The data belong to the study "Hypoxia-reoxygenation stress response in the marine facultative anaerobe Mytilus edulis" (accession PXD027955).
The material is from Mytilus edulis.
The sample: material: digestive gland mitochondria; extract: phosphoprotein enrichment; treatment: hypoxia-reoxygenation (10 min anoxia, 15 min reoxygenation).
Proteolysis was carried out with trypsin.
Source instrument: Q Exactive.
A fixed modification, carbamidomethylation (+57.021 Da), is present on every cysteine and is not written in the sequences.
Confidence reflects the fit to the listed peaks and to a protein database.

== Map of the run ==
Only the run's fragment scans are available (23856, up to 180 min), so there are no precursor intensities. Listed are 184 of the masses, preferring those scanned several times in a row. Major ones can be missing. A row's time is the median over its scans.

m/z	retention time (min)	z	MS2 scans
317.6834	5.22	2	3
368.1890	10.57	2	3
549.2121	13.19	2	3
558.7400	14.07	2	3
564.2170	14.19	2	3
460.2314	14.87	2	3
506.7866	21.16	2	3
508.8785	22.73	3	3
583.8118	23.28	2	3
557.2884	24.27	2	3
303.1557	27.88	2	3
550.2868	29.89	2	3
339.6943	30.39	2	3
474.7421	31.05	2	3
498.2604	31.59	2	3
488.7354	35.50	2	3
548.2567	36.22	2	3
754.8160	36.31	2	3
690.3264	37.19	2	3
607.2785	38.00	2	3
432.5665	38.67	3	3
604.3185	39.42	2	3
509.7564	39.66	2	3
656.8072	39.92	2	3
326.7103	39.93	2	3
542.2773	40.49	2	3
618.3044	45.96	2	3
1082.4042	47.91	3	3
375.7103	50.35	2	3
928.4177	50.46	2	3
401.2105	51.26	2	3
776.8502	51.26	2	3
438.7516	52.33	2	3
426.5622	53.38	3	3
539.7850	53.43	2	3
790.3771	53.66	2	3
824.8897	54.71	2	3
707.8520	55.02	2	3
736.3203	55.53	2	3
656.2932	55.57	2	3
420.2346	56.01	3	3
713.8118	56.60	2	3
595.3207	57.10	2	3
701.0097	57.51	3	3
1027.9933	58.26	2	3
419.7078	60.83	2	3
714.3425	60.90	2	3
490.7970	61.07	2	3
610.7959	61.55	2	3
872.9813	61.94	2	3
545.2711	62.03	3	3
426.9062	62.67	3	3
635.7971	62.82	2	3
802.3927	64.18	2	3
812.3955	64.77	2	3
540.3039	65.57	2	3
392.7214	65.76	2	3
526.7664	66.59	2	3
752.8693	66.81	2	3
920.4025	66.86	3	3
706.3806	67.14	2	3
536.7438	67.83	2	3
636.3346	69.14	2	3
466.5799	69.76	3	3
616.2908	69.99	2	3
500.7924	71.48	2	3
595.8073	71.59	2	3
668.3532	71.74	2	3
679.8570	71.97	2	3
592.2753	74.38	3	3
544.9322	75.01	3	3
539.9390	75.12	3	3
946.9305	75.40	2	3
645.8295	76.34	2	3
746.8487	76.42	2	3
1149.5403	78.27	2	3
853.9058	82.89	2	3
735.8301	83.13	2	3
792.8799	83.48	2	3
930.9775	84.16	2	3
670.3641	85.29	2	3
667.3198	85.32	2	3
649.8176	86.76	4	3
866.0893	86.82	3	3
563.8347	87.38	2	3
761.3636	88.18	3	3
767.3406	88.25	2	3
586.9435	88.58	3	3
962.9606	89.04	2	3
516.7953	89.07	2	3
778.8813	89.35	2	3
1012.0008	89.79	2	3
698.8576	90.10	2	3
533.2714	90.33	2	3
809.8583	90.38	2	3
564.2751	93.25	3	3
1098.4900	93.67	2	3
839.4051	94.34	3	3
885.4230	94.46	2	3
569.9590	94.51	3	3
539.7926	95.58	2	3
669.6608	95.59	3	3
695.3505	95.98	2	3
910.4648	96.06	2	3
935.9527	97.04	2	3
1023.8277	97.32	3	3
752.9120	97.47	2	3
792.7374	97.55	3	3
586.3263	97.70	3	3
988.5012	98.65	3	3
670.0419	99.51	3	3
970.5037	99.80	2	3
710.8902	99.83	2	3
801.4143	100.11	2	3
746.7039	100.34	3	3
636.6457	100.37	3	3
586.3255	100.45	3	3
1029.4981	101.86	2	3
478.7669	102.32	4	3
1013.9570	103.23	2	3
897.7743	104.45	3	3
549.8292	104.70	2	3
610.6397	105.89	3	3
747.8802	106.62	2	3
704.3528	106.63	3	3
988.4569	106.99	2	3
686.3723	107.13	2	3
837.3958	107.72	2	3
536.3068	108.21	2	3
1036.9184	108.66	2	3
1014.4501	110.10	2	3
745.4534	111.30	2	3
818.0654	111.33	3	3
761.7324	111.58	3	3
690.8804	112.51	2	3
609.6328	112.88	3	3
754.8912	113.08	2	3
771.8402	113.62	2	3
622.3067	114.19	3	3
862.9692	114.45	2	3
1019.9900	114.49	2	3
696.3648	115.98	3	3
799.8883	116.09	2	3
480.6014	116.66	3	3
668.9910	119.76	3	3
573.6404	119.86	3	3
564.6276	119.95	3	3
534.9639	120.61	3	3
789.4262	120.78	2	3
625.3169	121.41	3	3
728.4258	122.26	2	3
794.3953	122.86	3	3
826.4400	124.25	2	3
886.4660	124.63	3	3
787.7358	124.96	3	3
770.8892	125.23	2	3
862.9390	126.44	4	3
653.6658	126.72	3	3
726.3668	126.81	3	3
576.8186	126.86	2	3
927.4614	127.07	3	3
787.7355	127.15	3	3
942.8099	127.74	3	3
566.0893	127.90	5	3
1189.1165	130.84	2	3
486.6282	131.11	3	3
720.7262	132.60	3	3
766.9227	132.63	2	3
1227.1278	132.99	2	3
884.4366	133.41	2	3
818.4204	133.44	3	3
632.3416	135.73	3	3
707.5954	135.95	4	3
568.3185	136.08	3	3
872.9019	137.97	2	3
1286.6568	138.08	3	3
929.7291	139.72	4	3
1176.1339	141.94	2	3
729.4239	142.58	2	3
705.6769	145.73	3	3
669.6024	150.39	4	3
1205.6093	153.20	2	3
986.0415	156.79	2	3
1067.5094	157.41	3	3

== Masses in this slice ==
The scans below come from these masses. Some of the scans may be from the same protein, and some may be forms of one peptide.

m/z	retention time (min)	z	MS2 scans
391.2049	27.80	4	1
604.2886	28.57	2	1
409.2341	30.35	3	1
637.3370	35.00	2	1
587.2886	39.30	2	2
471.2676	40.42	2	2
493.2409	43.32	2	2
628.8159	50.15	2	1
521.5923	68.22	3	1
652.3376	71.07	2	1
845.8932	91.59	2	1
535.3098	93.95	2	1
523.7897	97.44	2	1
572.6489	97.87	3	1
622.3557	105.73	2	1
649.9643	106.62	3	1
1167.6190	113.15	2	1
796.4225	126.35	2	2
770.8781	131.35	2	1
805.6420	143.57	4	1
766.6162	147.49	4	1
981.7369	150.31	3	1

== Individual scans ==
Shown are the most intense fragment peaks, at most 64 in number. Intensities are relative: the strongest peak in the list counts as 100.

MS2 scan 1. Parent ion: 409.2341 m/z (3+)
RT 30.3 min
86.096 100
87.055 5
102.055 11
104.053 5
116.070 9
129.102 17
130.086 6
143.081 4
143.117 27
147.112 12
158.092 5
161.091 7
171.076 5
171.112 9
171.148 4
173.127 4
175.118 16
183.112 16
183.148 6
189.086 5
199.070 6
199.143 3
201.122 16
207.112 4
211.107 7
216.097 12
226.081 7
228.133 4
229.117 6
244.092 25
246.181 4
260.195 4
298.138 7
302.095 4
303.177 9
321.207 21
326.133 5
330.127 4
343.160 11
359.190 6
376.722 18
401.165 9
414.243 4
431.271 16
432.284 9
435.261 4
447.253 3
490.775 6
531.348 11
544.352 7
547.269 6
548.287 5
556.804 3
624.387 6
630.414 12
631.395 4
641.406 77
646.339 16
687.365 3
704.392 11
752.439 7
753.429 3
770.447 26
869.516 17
Peptide call: INEVEPIKQR (very high)
Protein: Glucosidase II subunit alpha (MEDL_10364, A0A8S3QER1)
Marked peaks: 86.096 is Imm-L/I | 641.406 is y5 | 770.447 is y6 | 244.092 is internal NE | 321.207 is y5 2+ | 376.722 is y6-H2O 2+ | 869.516 is y7 | 175.118 is y1 | 201.122 is internal EV-CO | 431.271 is y3 | 216.097 is internal NE-CO | 343.160 is internal NEV | 102.055 is Imm-E | 303.177 is y2 | 544.352 is y4 | 226.081 is internal NE-H2O | 211.107 is b2-NH3 | 752.439 is y6-H2O | 229.117 is internal EV | 490.775 is y8-H2O 2+ | 548.287 is y9-NH3 2+ | 158.092 is y1-NH3 | 87.055 is Imm-N | 228.133 is b2 | 435.261 is y7 2+ | 414.243 is y3-NH3 | 556.804 is y9 2+

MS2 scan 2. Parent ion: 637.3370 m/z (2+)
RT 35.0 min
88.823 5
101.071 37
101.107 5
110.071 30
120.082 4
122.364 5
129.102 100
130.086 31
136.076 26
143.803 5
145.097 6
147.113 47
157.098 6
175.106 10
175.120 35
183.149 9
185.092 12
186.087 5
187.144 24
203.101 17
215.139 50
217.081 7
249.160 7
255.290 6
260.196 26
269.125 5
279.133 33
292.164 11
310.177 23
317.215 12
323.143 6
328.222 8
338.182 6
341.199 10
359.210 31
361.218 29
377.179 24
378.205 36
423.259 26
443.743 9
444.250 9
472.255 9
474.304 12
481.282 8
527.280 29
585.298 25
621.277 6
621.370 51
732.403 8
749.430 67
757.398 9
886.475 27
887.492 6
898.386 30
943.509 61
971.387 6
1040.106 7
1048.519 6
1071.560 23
Peptide call: TTQGHQFISVR (very high)
Protein: GPAT3_4 (MEDL_2351, A0A8S3PYT2)
Marked peaks: 749.430 is y6 | 943.509 is y8 | 621.370 is y5 | 101.071 is Imm-Q | 175.120 is y1 | 110.071 is Imm-H | 361.218 is y3 | 527.280 is y9-H2O 2+ | 886.475 is y7 | 1071.560 is y9 | 203.101 is b2 | 474.304 is y4 | 185.092 is b2-H2O | 175.106 is a2 | 443.743 is y7 2+ | 472.255 is y8 2+ | 732.403 is y6-NH3 | 323.143 is internal QGH | 120.082 is Imm-F

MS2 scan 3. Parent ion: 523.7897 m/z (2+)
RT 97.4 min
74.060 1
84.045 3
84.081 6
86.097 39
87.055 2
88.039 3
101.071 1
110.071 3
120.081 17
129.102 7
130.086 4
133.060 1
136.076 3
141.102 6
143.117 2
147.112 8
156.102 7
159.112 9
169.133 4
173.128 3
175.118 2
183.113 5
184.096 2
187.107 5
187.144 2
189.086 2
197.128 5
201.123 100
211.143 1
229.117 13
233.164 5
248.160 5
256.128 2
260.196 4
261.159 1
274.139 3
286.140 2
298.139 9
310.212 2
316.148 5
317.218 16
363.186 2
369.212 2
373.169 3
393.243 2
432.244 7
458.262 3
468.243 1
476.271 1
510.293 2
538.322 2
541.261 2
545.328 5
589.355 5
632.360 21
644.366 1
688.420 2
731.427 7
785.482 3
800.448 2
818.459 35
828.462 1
Peptide call: DISVSLDGLK (very high)
Protein: GPAT3_4 (MEDL_2351, A0A8S3PYT2)
Marked peaks: 201.123 is a2 | 86.097 is Imm-L/I | 818.459 is y8 | 632.360 is y6 | 317.218 is y3 | 229.117 is b2 | 298.139 is b3-H2O | 159.112 is internal SV-CO | 147.112 is y1 | 129.102 is y1-H2O | 432.244 is y4 | 731.427 is y7 | 84.081 is Imm-K-NH3 | 545.328 is y5 | 187.107 is internal SV | 316.148 is b3 | 130.086 is y1-NH3 | 260.196 is y2 | 373.169 is internal SLDG | 88.039 is a1 | 274.139 is internal SVS | 800.448 is y8-H2O | 256.128 is internal SVS-H2O | 286.140 is internal LDG

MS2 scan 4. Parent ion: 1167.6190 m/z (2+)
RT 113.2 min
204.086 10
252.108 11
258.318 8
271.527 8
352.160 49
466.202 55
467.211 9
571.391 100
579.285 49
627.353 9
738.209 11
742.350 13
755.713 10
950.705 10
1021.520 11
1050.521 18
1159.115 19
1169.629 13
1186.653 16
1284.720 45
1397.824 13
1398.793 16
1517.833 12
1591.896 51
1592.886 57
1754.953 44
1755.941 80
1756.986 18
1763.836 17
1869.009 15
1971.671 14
Peptide call: DVHNIYGHLVQQATADGLILR selected as M+1 (very low); or DVHNIYGHLVQQ(+0.98)ATADGLILR (very low); or DVHNIYGHLVQ(+0.98)QATADGLILR (very low)
Protein: Glucosidase II subunit alpha (MEDL_10364, A0A8S3QER1)
Marked peaks under the best match: 571.391 is y5 | 1592.886 is y15 13C | 466.202 is b4 | 1591.896 is y15 | 579.285 is b5 | 352.160 is b3 | 1284.720 is y12 | 1754.953 is y16 | 1397.824 is y13 | 742.350 is b6 | 1517.833 is y14-NH3 | 252.108 is internal HN

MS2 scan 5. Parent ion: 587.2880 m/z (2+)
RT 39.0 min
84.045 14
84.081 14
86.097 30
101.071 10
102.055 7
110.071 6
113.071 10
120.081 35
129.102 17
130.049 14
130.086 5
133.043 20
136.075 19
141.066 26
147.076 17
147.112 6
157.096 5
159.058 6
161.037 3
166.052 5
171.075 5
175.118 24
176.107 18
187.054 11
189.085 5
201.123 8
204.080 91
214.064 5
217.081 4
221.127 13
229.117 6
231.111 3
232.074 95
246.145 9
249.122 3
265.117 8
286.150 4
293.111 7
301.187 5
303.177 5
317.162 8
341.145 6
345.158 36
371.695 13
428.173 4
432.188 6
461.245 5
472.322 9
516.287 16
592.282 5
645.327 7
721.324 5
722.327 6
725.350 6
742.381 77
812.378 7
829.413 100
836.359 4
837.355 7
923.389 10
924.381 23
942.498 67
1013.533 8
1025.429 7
Peptide call: CAISPENVQR (very high)
Protein: ARMC4 (MEDL_50795, A0A8S3U6V1)
Marked peaks: 829.413 is y7 | 232.074 is b2 | 204.080 is a2 | 742.381 is y6 | 942.498 is y8 | 345.158 is b3 | 86.097 is Imm-L/I | 175.118 is y1 | 133.043 is a1 | 516.287 is y4 | 84.045 is Imm-E-H2O | 371.695 is y6 2+ | 101.071 is Imm-Q | 201.123 is internal IS | 317.162 is a3 | 1013.533 is y9 | 645.327 is y5 | 102.055 is Imm-E | 725.350 is y6-NH3 | 432.188 is b4 | 341.145 is internal PEN | 303.177 is y2 | 214.064 is b2-H2O | 428.173 is internal SPEN | 286.150 is y2-NH3

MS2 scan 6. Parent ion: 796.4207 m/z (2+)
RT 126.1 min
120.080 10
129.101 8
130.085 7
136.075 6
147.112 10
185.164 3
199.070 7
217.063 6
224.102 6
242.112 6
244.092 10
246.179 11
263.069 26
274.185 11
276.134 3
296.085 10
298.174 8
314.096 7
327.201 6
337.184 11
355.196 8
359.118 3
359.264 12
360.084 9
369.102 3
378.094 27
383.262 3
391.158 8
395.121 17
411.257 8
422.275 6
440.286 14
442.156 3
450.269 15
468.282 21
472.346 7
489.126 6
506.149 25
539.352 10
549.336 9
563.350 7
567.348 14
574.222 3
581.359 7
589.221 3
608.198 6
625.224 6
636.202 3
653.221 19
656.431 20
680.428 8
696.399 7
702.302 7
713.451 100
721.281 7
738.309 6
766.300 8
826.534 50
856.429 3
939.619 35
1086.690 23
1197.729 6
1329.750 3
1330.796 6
Peptide call: M(+15.99)DDQFLIGPSLLVK (very high)
Protein: Glucosidase II subunit alpha (MEDL_10364, A0A8S3QER1)
Marked peaks: 713.451 is y7 | 826.534 is y8 | 939.619 is y9 | 378.094 is b3 | 263.069 is b2 | 506.149 is b4 | 1086.690 is y10 | 656.431 is y6 | 653.221 is b5 | 359.264 is y3 | 246.179 is y2 | 147.112 is y1 | 120.080 is Imm-F | 244.092 is internal DQ | 360.084 is b3-H2O | 766.300 is b6 | 129.101 is y1-H2O | 391.158 is internal DQF | 355.196 is internal IGPS | 411.257 is internal PSLL | 298.174 is internal PSL | 314.096 is b3-CH4SO | 702.302 is b6-CH4SO | 130.085 is y1-NH3 | 472.346 is y4 | 199.070 is b2-CH4SO | 625.224 is a5 | 1197.729 is y11-NH3 | 242.112 is internal GPS | 738.309 is a6 | 224.102 is internal GPS-H2O | 489.126 is b4-NH3 | 276.134 is internal QF | 442.156 is b4-CH4SO | 589.221 is b5-CH4SO | 359.118 is internal DDQ

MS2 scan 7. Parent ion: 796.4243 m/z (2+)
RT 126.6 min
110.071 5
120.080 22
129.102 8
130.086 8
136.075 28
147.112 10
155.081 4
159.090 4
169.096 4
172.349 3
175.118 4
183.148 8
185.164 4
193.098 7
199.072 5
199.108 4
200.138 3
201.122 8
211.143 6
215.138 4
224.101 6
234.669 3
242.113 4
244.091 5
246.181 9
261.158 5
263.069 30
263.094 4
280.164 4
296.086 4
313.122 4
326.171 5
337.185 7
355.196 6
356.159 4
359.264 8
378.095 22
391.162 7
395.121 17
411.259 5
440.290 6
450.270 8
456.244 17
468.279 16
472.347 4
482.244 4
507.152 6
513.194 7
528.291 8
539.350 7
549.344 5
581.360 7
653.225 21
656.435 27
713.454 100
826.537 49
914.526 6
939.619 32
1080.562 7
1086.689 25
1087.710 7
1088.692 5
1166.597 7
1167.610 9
Same precursor as scan 6. The peaks in common include that scan's y2, y3, y4, y6, y7, y8, y9 and y10.
Peptide call: M(+15.99)DDQFLIGPSLLVK (very high)
Protein: Glucosidase II subunit alpha (MEDL_10364, A0A8S3QER1)
Marked peaks: 713.454 is y7 | 826.537 is y8 | 939.619 is y9 | 263.069 is b2 | 656.435 is y6 | 1086.689 is y10 | 378.095 is b3 | 120.080 is Imm-F | 653.225 is b5 | 147.112 is y1 | 246.181 is y2 | 201.122 is internal SL | 129.102 is y1-H2O | 359.264 is y3 | 130.086 is y1-NH3 | 391.162 is internal DQF | 355.196 is internal IGPS | 224.101 is internal GPS-H2O | 244.091 is internal DQ | 199.072 is b2-CH4SO | 261.158 is internal FL | 411.259 is internal PSLL | 472.347 is y4 | 242.113 is internal GPS | 155.081 is internal GP

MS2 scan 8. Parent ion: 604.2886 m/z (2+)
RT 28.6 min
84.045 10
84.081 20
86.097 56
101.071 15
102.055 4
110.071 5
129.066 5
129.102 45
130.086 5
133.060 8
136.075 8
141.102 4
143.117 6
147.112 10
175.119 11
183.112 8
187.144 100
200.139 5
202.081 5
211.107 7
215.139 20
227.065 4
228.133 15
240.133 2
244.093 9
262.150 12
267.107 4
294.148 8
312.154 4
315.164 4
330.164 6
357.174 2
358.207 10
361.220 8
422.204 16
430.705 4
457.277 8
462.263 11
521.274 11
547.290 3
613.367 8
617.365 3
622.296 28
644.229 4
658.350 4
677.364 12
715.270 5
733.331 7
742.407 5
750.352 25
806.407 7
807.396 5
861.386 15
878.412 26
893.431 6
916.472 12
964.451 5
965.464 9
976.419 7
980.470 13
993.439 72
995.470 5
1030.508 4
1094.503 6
Peptide call: TLDQQCTVSR (very high)
Protein: Ubiquitin-like modifier-activating enzyme ATG7 (MEDL_31992, A0A8S3S9Q4)
Marked peaks: 187.144 is a2 | 993.439 is y8 | 86.097 is Imm-L/I | 622.296 is y5 | 878.412 is y7 | 750.352 is y6 | 215.139 is b2 | 101.071 is Imm-Q | 861.386 is y7-NH3 | 262.150 is y2 | 175.119 is y1 | 462.263 is y4 | 84.045 is Imm-Q-NH3 | 244.093 is internal DQ | 361.220 is y3 | 976.419 is y8-NH3 | 733.331 is y6-NH3 | 330.164 is b3 | 312.154 is b3-H2O | 430.705 is y7-H2O 2+ | 357.174 is internal LDQ

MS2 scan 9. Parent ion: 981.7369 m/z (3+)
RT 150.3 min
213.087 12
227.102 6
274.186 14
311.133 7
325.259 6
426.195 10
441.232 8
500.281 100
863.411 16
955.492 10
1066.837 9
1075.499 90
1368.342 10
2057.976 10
Peptide call: DGNEYDGWCWPGSSAWPDFTDPEVR (low)
Protein: Glucosidase II subunit alpha (MEDL_10364, A0A8S3QER1), if the peptide is right
Marked peaks: 500.281 is y4 | 1075.499 is y9 | 863.411 is y7 | 274.186 is y2 | 213.087 is internal PD | 227.102 is internal PE

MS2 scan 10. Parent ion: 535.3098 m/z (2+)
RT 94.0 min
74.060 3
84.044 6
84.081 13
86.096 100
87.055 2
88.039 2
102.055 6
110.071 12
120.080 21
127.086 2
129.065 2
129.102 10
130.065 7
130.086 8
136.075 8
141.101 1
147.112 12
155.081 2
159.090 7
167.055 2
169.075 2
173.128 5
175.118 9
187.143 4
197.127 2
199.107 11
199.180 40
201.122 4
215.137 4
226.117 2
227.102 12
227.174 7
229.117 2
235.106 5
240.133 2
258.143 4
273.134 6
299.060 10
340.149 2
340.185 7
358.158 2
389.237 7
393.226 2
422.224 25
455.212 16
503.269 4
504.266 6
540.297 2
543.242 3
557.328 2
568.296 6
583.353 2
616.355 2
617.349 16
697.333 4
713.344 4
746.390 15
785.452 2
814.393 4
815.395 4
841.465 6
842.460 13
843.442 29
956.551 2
Peptide call: LLPELDLEK (very high)
Protein: Ubiquitin-like modifier-activating enzyme ATG7 (MEDL_31992, A0A8S3S9Q4)
Marked peaks: 86.096 is Imm-L/I | 199.180 is a2 | 843.442 is y7 | 422.224 is y7 2+ | 617.349 is y5 | 455.212 is internal PELD | 746.390 is y6 | 84.081 is Imm-K-NH3 | 227.102 is internal PE | 147.112 is y1 | 199.107 is internal PE-CO | 129.102 is y1-H2O | 130.086 is y1-NH3 | 227.174 is b2 | 389.237 is y3 | 340.185 is internal LPE | 102.055 is Imm-E | 504.266 is y4 | 84.044 is Imm-E-H2O | 568.296 is internal PELDL | 697.333 is internal PELDLE | 201.122 is internal LD-CO | 258.143 is y2-H2O | 88.039 is Imm-D | 229.117 is internal LD | 358.158 is internal ELD | 340.149 is internal ELD-H2O

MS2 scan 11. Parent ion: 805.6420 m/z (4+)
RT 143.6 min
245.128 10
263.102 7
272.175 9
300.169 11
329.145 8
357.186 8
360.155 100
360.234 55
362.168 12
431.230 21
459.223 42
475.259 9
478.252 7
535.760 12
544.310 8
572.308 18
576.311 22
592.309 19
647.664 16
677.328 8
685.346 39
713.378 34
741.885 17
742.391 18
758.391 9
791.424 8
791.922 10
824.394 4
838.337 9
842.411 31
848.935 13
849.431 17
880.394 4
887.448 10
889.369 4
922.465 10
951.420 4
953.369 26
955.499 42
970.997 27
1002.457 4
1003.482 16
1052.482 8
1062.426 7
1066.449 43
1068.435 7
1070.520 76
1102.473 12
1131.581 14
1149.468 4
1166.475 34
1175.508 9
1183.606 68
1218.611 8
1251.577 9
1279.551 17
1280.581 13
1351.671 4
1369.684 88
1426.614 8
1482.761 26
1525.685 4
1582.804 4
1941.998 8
Peptide call: NVDANM(+15.99)DKFDIPFDVIWLDIEHTDGKR (very high)
Protein: Glucosidase II subunit alpha (MEDL_10364, A0A8S3QER1)
Marked peaks: 360.155 is internal PFD | 1369.684 is y11 | 1070.520 is y9 | 1183.606 is y10 | 360.234 is y3 | 955.499 is y8 | 459.223 is internal PFDV | 685.346 is y11 2+ | 713.378 is y6 | 1166.475 is b10 | 842.411 is y7 | 970.997 is y16 2+ | 1482.761 is y12 | 576.311 is y5 | 592.309 is y10 2+ | 742.391 is y12 2+ 13C | 572.308 is internal PFDVI | 1279.551 is b11 | 741.885 is y12 2+ | 849.431 is y14 2+ 13C | 647.664 is y16 3+ | 848.935 is y14 2+ | 535.760 is y9 2+ | 1102.473 is b10-CH4SO | 362.168 is internal FDV | 300.169 is internal IW | 245.128 is internal PF | 922.465 is y15 2+ | 791.922 is y13 2+ 13C | 475.259 is y4 | 272.175 is internal IW-CO | 758.391 is internal PFDVIW | 357.186 is y6 2+ | 329.145 is b3 | 791.424 is y13 2+ | 263.102 is internal FD | 478.252 is y8 2+ | 1149.468 is b10-NH3 | 824.394 is y7-H2O | 1351.671 is y11-H2O

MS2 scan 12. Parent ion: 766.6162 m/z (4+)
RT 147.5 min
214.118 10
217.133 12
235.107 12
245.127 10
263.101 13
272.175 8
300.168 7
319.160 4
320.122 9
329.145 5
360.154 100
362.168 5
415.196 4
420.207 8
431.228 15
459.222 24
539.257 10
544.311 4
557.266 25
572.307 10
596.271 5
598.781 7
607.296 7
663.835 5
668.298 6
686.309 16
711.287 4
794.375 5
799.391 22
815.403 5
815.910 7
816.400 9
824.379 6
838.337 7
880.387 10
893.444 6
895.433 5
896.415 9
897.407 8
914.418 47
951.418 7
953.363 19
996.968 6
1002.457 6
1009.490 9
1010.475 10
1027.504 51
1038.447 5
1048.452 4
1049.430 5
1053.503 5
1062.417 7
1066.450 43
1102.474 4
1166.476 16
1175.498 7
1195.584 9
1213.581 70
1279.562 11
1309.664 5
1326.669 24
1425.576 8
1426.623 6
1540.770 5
Against scan 11, this peptide measures about 156.10 Da lighter. Recurring here: that scan's b3, b10 and b11. Shifted by that mass: scan 11's y4 to 319.160 (y3 here), y5 to 420.207 (y4 here), y6 to 557.266 (y5 here), y7 to 686.309 (y6 here), y8 to 799.391 (y7 here).
Peptide call: NVDANM(+15.99)DKFDIPFDVIWLDIEHTDGK (very high)
Protein: Glucosidase II subunit alpha (MEDL_10364, A0A8S3QER1)
Marked peaks: 360.154 is internal PFD | 1213.581 is y10 | 1027.504 is y9 | 914.418 is y8 | 557.266 is y5 | 459.222 is internal PFDV | 1326.669 is y11 | 799.391 is y7 | 686.309 is y6 | 1166.476 is b10 | 263.101 is internal FD | 235.107 is internal FD-CO | 217.133 is internal PF-CO | 1279.562 is b11 | 214.118 is b2 | 1010.475 is y9-NH3 | 572.307 is internal PFDVI | 539.257 is y5-H2O | 245.127 is internal PF | 1009.490 is y9-H2O | 896.415 is y8-H2O | 420.207 is y4 | 272.175 is internal IW-CO | 300.168 is internal IW | 598.781 is y10-NH3 2+ | 607.296 is y10 2+ | 668.298 is y6-H2O | 663.835 is y11 2+ | 1540.770 is y13 | 362.168 is internal FDV | 329.145 is b3 | 1102.474 is b10-CH4SO | 415.196 is internal WLD | 319.160 is y3

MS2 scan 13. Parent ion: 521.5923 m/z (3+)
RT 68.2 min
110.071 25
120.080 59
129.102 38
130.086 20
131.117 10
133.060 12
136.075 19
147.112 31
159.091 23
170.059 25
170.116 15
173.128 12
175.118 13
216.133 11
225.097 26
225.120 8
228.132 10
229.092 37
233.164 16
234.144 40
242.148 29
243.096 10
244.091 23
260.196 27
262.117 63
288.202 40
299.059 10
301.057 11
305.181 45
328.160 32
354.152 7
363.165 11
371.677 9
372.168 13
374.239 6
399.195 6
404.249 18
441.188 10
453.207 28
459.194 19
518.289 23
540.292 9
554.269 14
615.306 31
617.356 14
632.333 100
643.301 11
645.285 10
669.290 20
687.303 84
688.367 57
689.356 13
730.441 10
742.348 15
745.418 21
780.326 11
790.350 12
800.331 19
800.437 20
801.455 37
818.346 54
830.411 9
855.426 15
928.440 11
Peptide call: no confident match

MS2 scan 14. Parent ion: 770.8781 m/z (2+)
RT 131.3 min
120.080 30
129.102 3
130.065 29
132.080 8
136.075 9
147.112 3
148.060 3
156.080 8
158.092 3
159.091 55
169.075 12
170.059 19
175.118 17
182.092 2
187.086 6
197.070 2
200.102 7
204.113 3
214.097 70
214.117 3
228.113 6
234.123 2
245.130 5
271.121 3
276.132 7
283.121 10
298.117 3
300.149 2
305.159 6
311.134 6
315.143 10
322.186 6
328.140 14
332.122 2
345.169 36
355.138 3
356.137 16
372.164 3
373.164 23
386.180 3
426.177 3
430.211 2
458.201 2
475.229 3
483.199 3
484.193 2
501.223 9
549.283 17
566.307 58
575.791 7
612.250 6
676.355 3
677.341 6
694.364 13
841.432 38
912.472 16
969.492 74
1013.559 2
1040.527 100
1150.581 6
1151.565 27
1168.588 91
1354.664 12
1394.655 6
Peptide call: WWQAGAFQPFFR (very high)
Protein: Glucosidase II subunit alpha (MEDL_10364, A0A8S3QER1)
Marked peaks: 1040.527 is y9 | 1168.588 is y10 | 969.492 is y8 | 566.307 is y4 | 159.091 is Imm-W | 841.432 is y6 | 345.169 is a2 | 120.080 is Imm-F | 1151.565 is y10-NH3 | 373.164 is b2 | 549.283 is y4-NH3 | 175.118 is y1 | 912.472 is y7 | 694.364 is y5 | 1354.664 is y11 | 315.143 is internal WQ | 501.223 is b3 | 200.102 is internal QA | 276.132 is internal FQ | 305.159 is y2-NH3 | 677.341 is y5-NH3 | 322.186 is y2 | 612.250 is b5-NH3 | 386.180 is internal WQA | 158.092 is y1-NH3 | 484.193 is b3-NH3

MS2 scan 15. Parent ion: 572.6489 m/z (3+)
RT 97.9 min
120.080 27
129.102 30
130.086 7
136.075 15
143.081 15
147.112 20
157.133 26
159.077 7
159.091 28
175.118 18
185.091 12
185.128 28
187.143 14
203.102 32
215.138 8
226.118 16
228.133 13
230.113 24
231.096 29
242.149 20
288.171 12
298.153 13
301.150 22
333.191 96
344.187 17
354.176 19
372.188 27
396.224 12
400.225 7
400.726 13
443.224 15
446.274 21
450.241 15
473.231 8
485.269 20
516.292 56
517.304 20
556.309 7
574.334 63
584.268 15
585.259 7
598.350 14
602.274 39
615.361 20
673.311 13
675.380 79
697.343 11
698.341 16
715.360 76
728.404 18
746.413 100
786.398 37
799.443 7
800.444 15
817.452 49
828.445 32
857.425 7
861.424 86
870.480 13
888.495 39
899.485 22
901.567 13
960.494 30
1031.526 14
Peptide call: TENKELLAAATGAIWK (very high)
Protein: ARMC4 (MEDL_50795, A0A8S3U6V1)
Marked peaks: 746.413 is y7 | 333.191 is y2 | 675.380 is y6 | 715.360 is b6 | 574.334 is y5 | 817.452 is y8 | 602.274 is b5 | 888.495 is y9 | 203.102 is a2 | 828.445 is b7 | 129.102 is y1-H2O | 231.096 is b2 | 159.091 is Imm-W | 185.128 is internal LA | 372.188 is internal ENK | 157.133 is internal LA-CO | 230.113 is internal ATG | 899.485 is b8 | 301.150 is internal AATG | 446.274 is y3 | 485.269 is internal NKEL | 517.304 is y4 | 147.112 is y1 | 242.149 is internal GAI | 354.176 is internal ENK-H2O | 728.404 is y7-H2O | 698.341 is b6-NH3 | 800.444 is a7 | 143.081 is internal AA | 450.241 is b8 2+ | 584.268 is b5-H2O | 870.480 is y9-H2O | 697.343 is b6-H2O | 473.231 is b4 | 400.225 is y8-H2O 2+ | 799.443 is y8-H2O | 130.086 is y1-NH3 | 159.077 is internal TG | 585.259 is b5-NH3

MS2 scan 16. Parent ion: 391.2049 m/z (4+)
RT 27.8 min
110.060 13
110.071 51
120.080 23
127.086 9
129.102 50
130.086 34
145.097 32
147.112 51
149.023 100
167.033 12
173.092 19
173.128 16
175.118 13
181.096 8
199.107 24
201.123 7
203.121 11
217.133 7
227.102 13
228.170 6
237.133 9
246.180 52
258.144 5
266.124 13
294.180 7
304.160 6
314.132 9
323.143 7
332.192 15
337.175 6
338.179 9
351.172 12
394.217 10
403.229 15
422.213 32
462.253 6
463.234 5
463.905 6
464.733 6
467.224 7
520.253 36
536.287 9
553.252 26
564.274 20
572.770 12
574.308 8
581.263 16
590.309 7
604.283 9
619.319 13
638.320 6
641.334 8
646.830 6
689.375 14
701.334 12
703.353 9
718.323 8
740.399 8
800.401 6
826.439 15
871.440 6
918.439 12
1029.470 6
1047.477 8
Peptide call: ATPESLHHVQTDVK (very high)
Protein: Thymosin beta (MEDL_22125, A0A8S3RLW7)
Marked peaks: 246.180 is y2 | 147.112 is y1 | 110.071 is Imm-H | 129.102 is y1-H2O | 130.086 is y1-NH3 | 145.097 is a2 | 564.274 is internal PESLH | 173.092 is b2 | 826.439 is y7 | 689.375 is y6 | 701.334 is internal PESLHH | 314.132 is internal PES | 338.179 is internal SLH | 590.309 is y5 | 467.224 is internal ESLH | 638.320 is y11-NH3 2+ | 646.830 is y11 2+ | 228.170 is y2-H2O | 462.253 is y4 | 463.905 is y12 3+

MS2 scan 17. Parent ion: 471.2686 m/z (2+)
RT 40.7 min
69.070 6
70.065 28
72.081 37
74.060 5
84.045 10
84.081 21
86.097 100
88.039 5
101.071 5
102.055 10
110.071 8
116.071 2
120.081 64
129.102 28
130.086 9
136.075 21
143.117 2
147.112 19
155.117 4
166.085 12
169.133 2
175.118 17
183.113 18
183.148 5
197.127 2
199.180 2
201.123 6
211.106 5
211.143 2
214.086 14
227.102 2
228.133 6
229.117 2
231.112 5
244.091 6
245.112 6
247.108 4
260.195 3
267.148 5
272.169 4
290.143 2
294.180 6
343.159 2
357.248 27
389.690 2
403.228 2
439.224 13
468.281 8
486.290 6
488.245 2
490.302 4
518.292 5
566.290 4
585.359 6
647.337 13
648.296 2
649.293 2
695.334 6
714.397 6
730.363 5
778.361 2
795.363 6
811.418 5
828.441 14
Against scan 1, the neutral mass is about 284.16 Da lighter. Recurring here: that scan's b2. Shifted by that mass: scan 1's y3 to 147.112 (y1 here), y4 to 260.195 (y2 here), y5 to 357.248 (y3 here), y6 to 486.290 (y4 here), y7 to 585.359 (y5 here).
Peptide call: INEVEPIK (very high)
Protein: Glucosidase II subunit alpha (MEDL_10364, A0A8S3QER1)
Marked peaks: 86.097 is Imm-L/I | 72.081 is Imm-V | 70.065 is Imm-P | 129.102 is y1-H2O | 357.248 is y3 | 84.081 is Imm-K-NH3 | 147.112 is y1 | 828.441 is y7 | 84.045 is Imm-E-H2O | 102.055 is Imm-E | 130.086 is y1-NH3 | 468.281 is y4-H2O | 714.397 is y6 | 585.359 is y5 | 244.091 is internal NE | 486.290 is y4 | 228.133 is b2 | 201.123 is internal EV-CO | 183.148 is internal PI-CO | 811.418 is y7-NH3 | 211.106 is b2-NH3 | 260.195 is y2 | 227.102 is internal EP | 343.159 is internal NEV | 211.143 is internal PI | 229.117 is internal EV

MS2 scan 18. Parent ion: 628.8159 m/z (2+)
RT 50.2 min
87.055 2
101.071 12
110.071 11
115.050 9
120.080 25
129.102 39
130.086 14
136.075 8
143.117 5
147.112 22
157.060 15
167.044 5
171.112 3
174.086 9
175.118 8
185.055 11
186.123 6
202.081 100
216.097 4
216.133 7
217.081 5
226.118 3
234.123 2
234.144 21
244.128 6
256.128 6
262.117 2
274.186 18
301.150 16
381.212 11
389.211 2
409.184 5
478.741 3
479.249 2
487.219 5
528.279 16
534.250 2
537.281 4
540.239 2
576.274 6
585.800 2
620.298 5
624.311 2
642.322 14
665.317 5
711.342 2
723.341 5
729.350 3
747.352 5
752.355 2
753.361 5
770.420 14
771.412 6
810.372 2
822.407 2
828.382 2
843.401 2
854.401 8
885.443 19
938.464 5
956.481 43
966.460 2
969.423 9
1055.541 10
Peptide call: SNVADKNFFSK (very high)
Protein: Glucosidase II subunit alpha (MEDL_10364, A0A8S3QER1)
Marked peaks: 202.081 is b2 | 956.481 is y8 | 129.102 is y1-H2O | 120.080 is Imm-F | 147.112 is y1 | 234.144 is y2 | 885.443 is y7 | 528.279 is y4 | 301.150 is b3 | 642.322 is y5 | 770.420 is y6 | 130.086 is y1-NH3 | 185.055 is b2-NH3 | 381.212 is y3 | 1055.541 is y9 | 174.086 is a2 | 216.133 is y2-H2O | 244.128 is internal DK | 409.184 is internal NFF | 938.464 is y8-H2O | 143.117 is internal VA-CO | 620.298 is precursor-NH3 2+ | 537.281 is internal KNFF | 478.741 is y8 2+ | 171.112 is internal VA | 729.350 is b7 | 624.311 is y5-H2O | 262.117 is internal NF | 234.123 is internal NF-CO | 711.342 is b7-H2O | 87.055 is Imm-N

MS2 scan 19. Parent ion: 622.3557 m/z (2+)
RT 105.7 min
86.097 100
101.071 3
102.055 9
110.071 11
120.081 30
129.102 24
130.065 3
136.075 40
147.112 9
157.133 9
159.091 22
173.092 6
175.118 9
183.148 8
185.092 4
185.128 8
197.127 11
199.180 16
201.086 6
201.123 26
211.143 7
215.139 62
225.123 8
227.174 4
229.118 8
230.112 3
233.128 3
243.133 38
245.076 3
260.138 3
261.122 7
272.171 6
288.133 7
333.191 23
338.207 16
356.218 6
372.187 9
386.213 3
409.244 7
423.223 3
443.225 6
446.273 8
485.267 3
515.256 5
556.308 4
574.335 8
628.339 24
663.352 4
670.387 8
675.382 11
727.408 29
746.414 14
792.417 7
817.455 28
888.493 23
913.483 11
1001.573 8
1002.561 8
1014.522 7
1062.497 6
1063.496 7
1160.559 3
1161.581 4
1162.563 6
Relative to scan 15, the neutral mass is about 472.23 Da lighter. Shared peaks include scan 15's y1, y2, y3, y5, y6, y7, y8 and y9. Shifted by that mass: scan 15's b6 to 243.133 (b2 here), b7 to 356.218 (b3 here).
Peptide call: ELLAAATGAIWK (very high)
Protein: ARMC4 (MEDL_50795, A0A8S3U6V1)
Marked peaks: 86.097 is Imm-L/I | 215.139 is a2 | 243.133 is b2 | 817.455 is y8 | 129.102 is y1-H2O | 333.191 is y2 | 888.493 is y9 | 159.091 is Imm-W | 199.180 is internal LL-CO | 338.207 is b3-H2O | 746.414 is y7 | 675.382 is y6 | 157.133 is internal LA-CO | 147.112 is y1 | 102.055 is a1 | 446.273 is y3 | 1001.573 is y10 | 185.128 is internal LA | 574.335 is y5 | 225.123 is b2-H2O | 409.244 is b4-H2O | 356.218 is b3 | 173.092 is internal AT | 227.174 is internal LL | 230.112 is internal ATG

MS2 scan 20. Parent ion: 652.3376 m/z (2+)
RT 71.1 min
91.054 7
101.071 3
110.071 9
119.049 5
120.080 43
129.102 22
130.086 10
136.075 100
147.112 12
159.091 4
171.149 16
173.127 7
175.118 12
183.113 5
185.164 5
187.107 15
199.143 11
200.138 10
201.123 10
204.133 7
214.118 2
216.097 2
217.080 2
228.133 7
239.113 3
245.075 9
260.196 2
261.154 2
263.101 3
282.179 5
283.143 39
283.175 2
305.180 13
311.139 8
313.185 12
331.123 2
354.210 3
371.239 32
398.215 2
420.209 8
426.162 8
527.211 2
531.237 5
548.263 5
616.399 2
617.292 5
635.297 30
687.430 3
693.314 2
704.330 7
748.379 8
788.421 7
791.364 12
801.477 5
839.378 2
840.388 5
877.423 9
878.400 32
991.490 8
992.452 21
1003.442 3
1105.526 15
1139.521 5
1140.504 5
Peptide call: VVNLSSSMDPVR (very high)
Protein: Ubiquitin-like modifier-activating enzyme ATG7 (MEDL_31992, A0A8S3S9Q4)
Marked peaks: 878.400 is y8 | 371.239 is y3 | 171.149 is a2 | 1105.526 is y10 | 313.185 is b3 | 175.118 is y1 | 791.364 is y7 | 199.143 is b2 | 991.490 is y9 | 704.330 is y6 | 354.210 is y3-NH3
Likely interfering peptide: YFDEISQDTGK, 2+, precursor 651.79. Ions: 147.112 is y1 | 204.133 is y2 | 305.180 is y3 | 311.139 is b2 | 420.209 is y4 | 426.162 is b3 | 548.263 is y5 | 635.297 is y6 | 748.379 is y7 | 877.423 is y8 | 992.452 is y9 | 1139.521 is y10

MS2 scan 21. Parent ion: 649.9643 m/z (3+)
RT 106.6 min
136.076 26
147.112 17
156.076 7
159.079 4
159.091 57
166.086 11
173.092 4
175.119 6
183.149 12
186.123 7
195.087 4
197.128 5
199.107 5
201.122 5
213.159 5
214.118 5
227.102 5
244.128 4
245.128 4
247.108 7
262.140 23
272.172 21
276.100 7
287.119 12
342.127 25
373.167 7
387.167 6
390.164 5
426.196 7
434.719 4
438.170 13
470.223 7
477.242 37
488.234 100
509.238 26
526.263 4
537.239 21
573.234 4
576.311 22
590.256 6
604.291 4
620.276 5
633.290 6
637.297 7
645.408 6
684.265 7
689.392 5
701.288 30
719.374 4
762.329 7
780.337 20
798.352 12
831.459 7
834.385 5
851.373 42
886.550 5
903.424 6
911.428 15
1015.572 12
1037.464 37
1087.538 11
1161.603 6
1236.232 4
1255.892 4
Peptide call: N(+0.98)GGPVM(+15.99)QPLWAEYPEDK (high)
Protein: Glucosidase II subunit alpha (MEDL_10364, A0A8S3QER1)
Marked peaks: 488.234 is y4 | 159.091 is Imm-W | 851.373 is y7 | 1037.464 is y8 | 701.288 is b7 | 509.238 is b6-CH4SO | 136.076 is Imm-Y | 342.127 is internal PED | 262.140 is y2 | 780.337 is y6 | 147.112 is y1 | 911.428 is b9 | 798.352 is b8 | 637.297 is b7-CH4SO | 684.265 is b7-NH3 | 373.167 is y3-H2O | 470.223 is y4-H2O | 276.100 is internal M(+15.99)Q | 426.196 is b5 | 762.329 is y6-H2O | 633.290 is y5-H2O | 387.167 is internal WAE | 199.107 is internal PE-CO | 390.164 is internal EYP | 227.102 is internal PE | 197.128 is internal PV | 573.234 is b6 | 244.128 is y2-H2O

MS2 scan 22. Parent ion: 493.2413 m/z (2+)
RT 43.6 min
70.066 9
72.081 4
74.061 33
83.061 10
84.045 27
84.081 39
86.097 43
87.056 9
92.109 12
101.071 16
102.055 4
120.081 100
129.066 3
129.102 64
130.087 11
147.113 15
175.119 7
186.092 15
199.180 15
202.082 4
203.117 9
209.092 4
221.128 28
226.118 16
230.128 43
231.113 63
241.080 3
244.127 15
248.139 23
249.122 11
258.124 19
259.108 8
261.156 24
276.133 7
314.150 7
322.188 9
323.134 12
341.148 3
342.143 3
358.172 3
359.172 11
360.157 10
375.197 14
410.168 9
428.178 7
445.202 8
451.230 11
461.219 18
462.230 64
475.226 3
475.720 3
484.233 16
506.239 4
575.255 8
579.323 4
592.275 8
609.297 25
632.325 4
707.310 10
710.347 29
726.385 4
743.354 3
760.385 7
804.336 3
Peptide call: QFTFSNNK (very high)
Protein: Glucosidase II subunit alpha (MEDL_10364, A0A8S3QER1)
Marked peaks: 120.081 is Imm-F | 129.102 is y1-H2O | 462.230 is y4 | 231.113 is internal FT-H2O | 84.081 is Imm-K-NH3 | 74.061 is Imm-T | 710.347 is y6 | 221.128 is internal FT-CO | 84.045 is Imm-Q-NH3 | 609.297 is y5 | 261.156 is y2 | 248.139 is a2 | 258.124 is b2-H2O | 484.233 is precursor-H2O 2+ | 101.071 is a1 | 147.113 is y1 | 244.127 is y2-NH3 | 375.197 is y3 | 130.087 is y1-NH3 | 249.122 is internal FT | 359.172 is b3-H2O | 360.157 is b3-NH3 | 707.310 is b6-H2O | 87.056 is Imm-N | 259.108 is b2-NH3 | 445.202 is y4-NH3 | 592.275 is y5-NH3 | 276.133 is b2 | 202.082 is internal SN | 506.239 is b4-H2O | 358.172 is y3-NH3

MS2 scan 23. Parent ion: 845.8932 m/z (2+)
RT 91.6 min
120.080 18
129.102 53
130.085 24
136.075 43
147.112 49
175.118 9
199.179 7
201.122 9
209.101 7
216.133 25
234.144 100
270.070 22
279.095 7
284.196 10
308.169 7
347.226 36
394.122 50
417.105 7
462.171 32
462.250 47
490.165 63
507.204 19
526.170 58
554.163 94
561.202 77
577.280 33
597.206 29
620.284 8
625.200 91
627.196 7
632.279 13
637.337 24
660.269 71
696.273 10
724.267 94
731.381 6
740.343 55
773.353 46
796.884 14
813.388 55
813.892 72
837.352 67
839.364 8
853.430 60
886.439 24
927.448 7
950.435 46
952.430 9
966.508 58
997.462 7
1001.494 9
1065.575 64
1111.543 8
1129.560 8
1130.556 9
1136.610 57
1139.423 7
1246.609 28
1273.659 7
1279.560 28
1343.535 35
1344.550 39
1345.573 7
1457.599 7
Peptide call: no confident match

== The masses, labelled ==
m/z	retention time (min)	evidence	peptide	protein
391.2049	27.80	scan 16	ATPESLHHVQTDVK	Thymosin beta (A0A8S3RLW7)
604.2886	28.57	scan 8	TLDQQCTVSR	Ubiquitin-like modifier-activating enzyme ATG7 (A0A8S3S9Q4)
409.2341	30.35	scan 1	INEVEPIKQR	Glucosidase II subunit alpha (A0A8S3QER1)
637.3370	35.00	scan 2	TTQGHQFISVR	GPAT3_4 (A0A8S3PYT2)
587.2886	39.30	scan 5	CAISPENVQR	ARMC4 (A0A8S3U6V1)
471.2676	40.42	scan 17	INEVEPIK	Glucosidase II subunit alpha (A0A8S3QER1)
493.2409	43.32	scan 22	QFTFSNNK	Glucosidase II subunit alpha (A0A8S3QER1)
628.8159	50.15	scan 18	SNVADKNFFSK	Glucosidase II subunit alpha (A0A8S3QER1)
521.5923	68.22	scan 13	unknown	-
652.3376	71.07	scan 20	VVNLSSSMDPVR	Ubiquitin-like modifier-activating enzyme ATG7 (A0A8S3S9Q4)
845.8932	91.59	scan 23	unknown	-
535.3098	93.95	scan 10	LLPELDLEK	Ubiquitin-like modifier-activating enzyme ATG7 (A0A8S3S9Q4)
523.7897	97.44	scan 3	DISVSLDGLK	GPAT3_4 (A0A8S3PYT2)
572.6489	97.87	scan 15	TENKELLAAATGAIWK	ARMC4 (A0A8S3U6V1)
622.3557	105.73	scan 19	ELLAAATGAIWK	ARMC4 (A0A8S3U6V1)
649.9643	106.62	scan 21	N(+0.98)GGPVM(+15.99)QPLWAEYPEDK	Glucosidase II subunit alpha (A0A8S3QER1)
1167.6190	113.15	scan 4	DVHNIYGHLVQQATADGLILR selected as M+1 (modification uncertain)	Glucosidase II subunit alpha (A0A8S3QER1)
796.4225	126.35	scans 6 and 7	M(+15.99)DDQFLIGPSLLVK	Glucosidase II subunit alpha (A0A8S3QER1)
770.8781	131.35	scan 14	WWQAGAFQPFFR	Glucosidase II subunit alpha (A0A8S3QER1)
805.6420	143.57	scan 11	NVDANM(+15.99)DKFDIPFDVIWLDIEHTDGKR	Glucosidase II subunit alpha (A0A8S3QER1)
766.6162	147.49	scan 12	NVDANM(+15.99)DKFDIPFDVIWLDIEHTDGK	Glucosidase II subunit alpha (A0A8S3QER1)
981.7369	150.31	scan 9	DGNEYDGWCWPGSSAWPDFTDPEVR (uncertain)	Glucosidase II subunit alpha (A0A8S3QER1), if the peptide is right

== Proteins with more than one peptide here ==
- Scans 1, 4, 6, 7, 11, 12, 14, 17, 18, 21 and 22: 10 peptides of Glucosidase II subunit alpha (MEDL_10364, A0A8S3QER1). These scans cover residues 96-105, 302-312, 382-408, 541-561, 634-645, 692-708, 713-726 and 823-830 of its 903 residues. Scan 9 may belong here too.
- Scans 2 and 3: 2 peptides of GPAT3_4 (MEDL_2351, A0A8S3PYT2). These scans cover residues 85-94 and 149-159 of its 448 residues.
- Scans 5, 15 and 19: 3 peptides of ARMC4 (MEDL_50795, A0A8S3U6V1). These scans cover residues 184-209 of its 451 residues.
- Scans 8, 10 and 20: 3 peptides of Ubiquitin-like modifier-activating enzyme ATG7 (MEDL_31992, A0A8S3S9Q4). These scans cover residues 143-154, 171-179 and 379-388 of its 523 residues.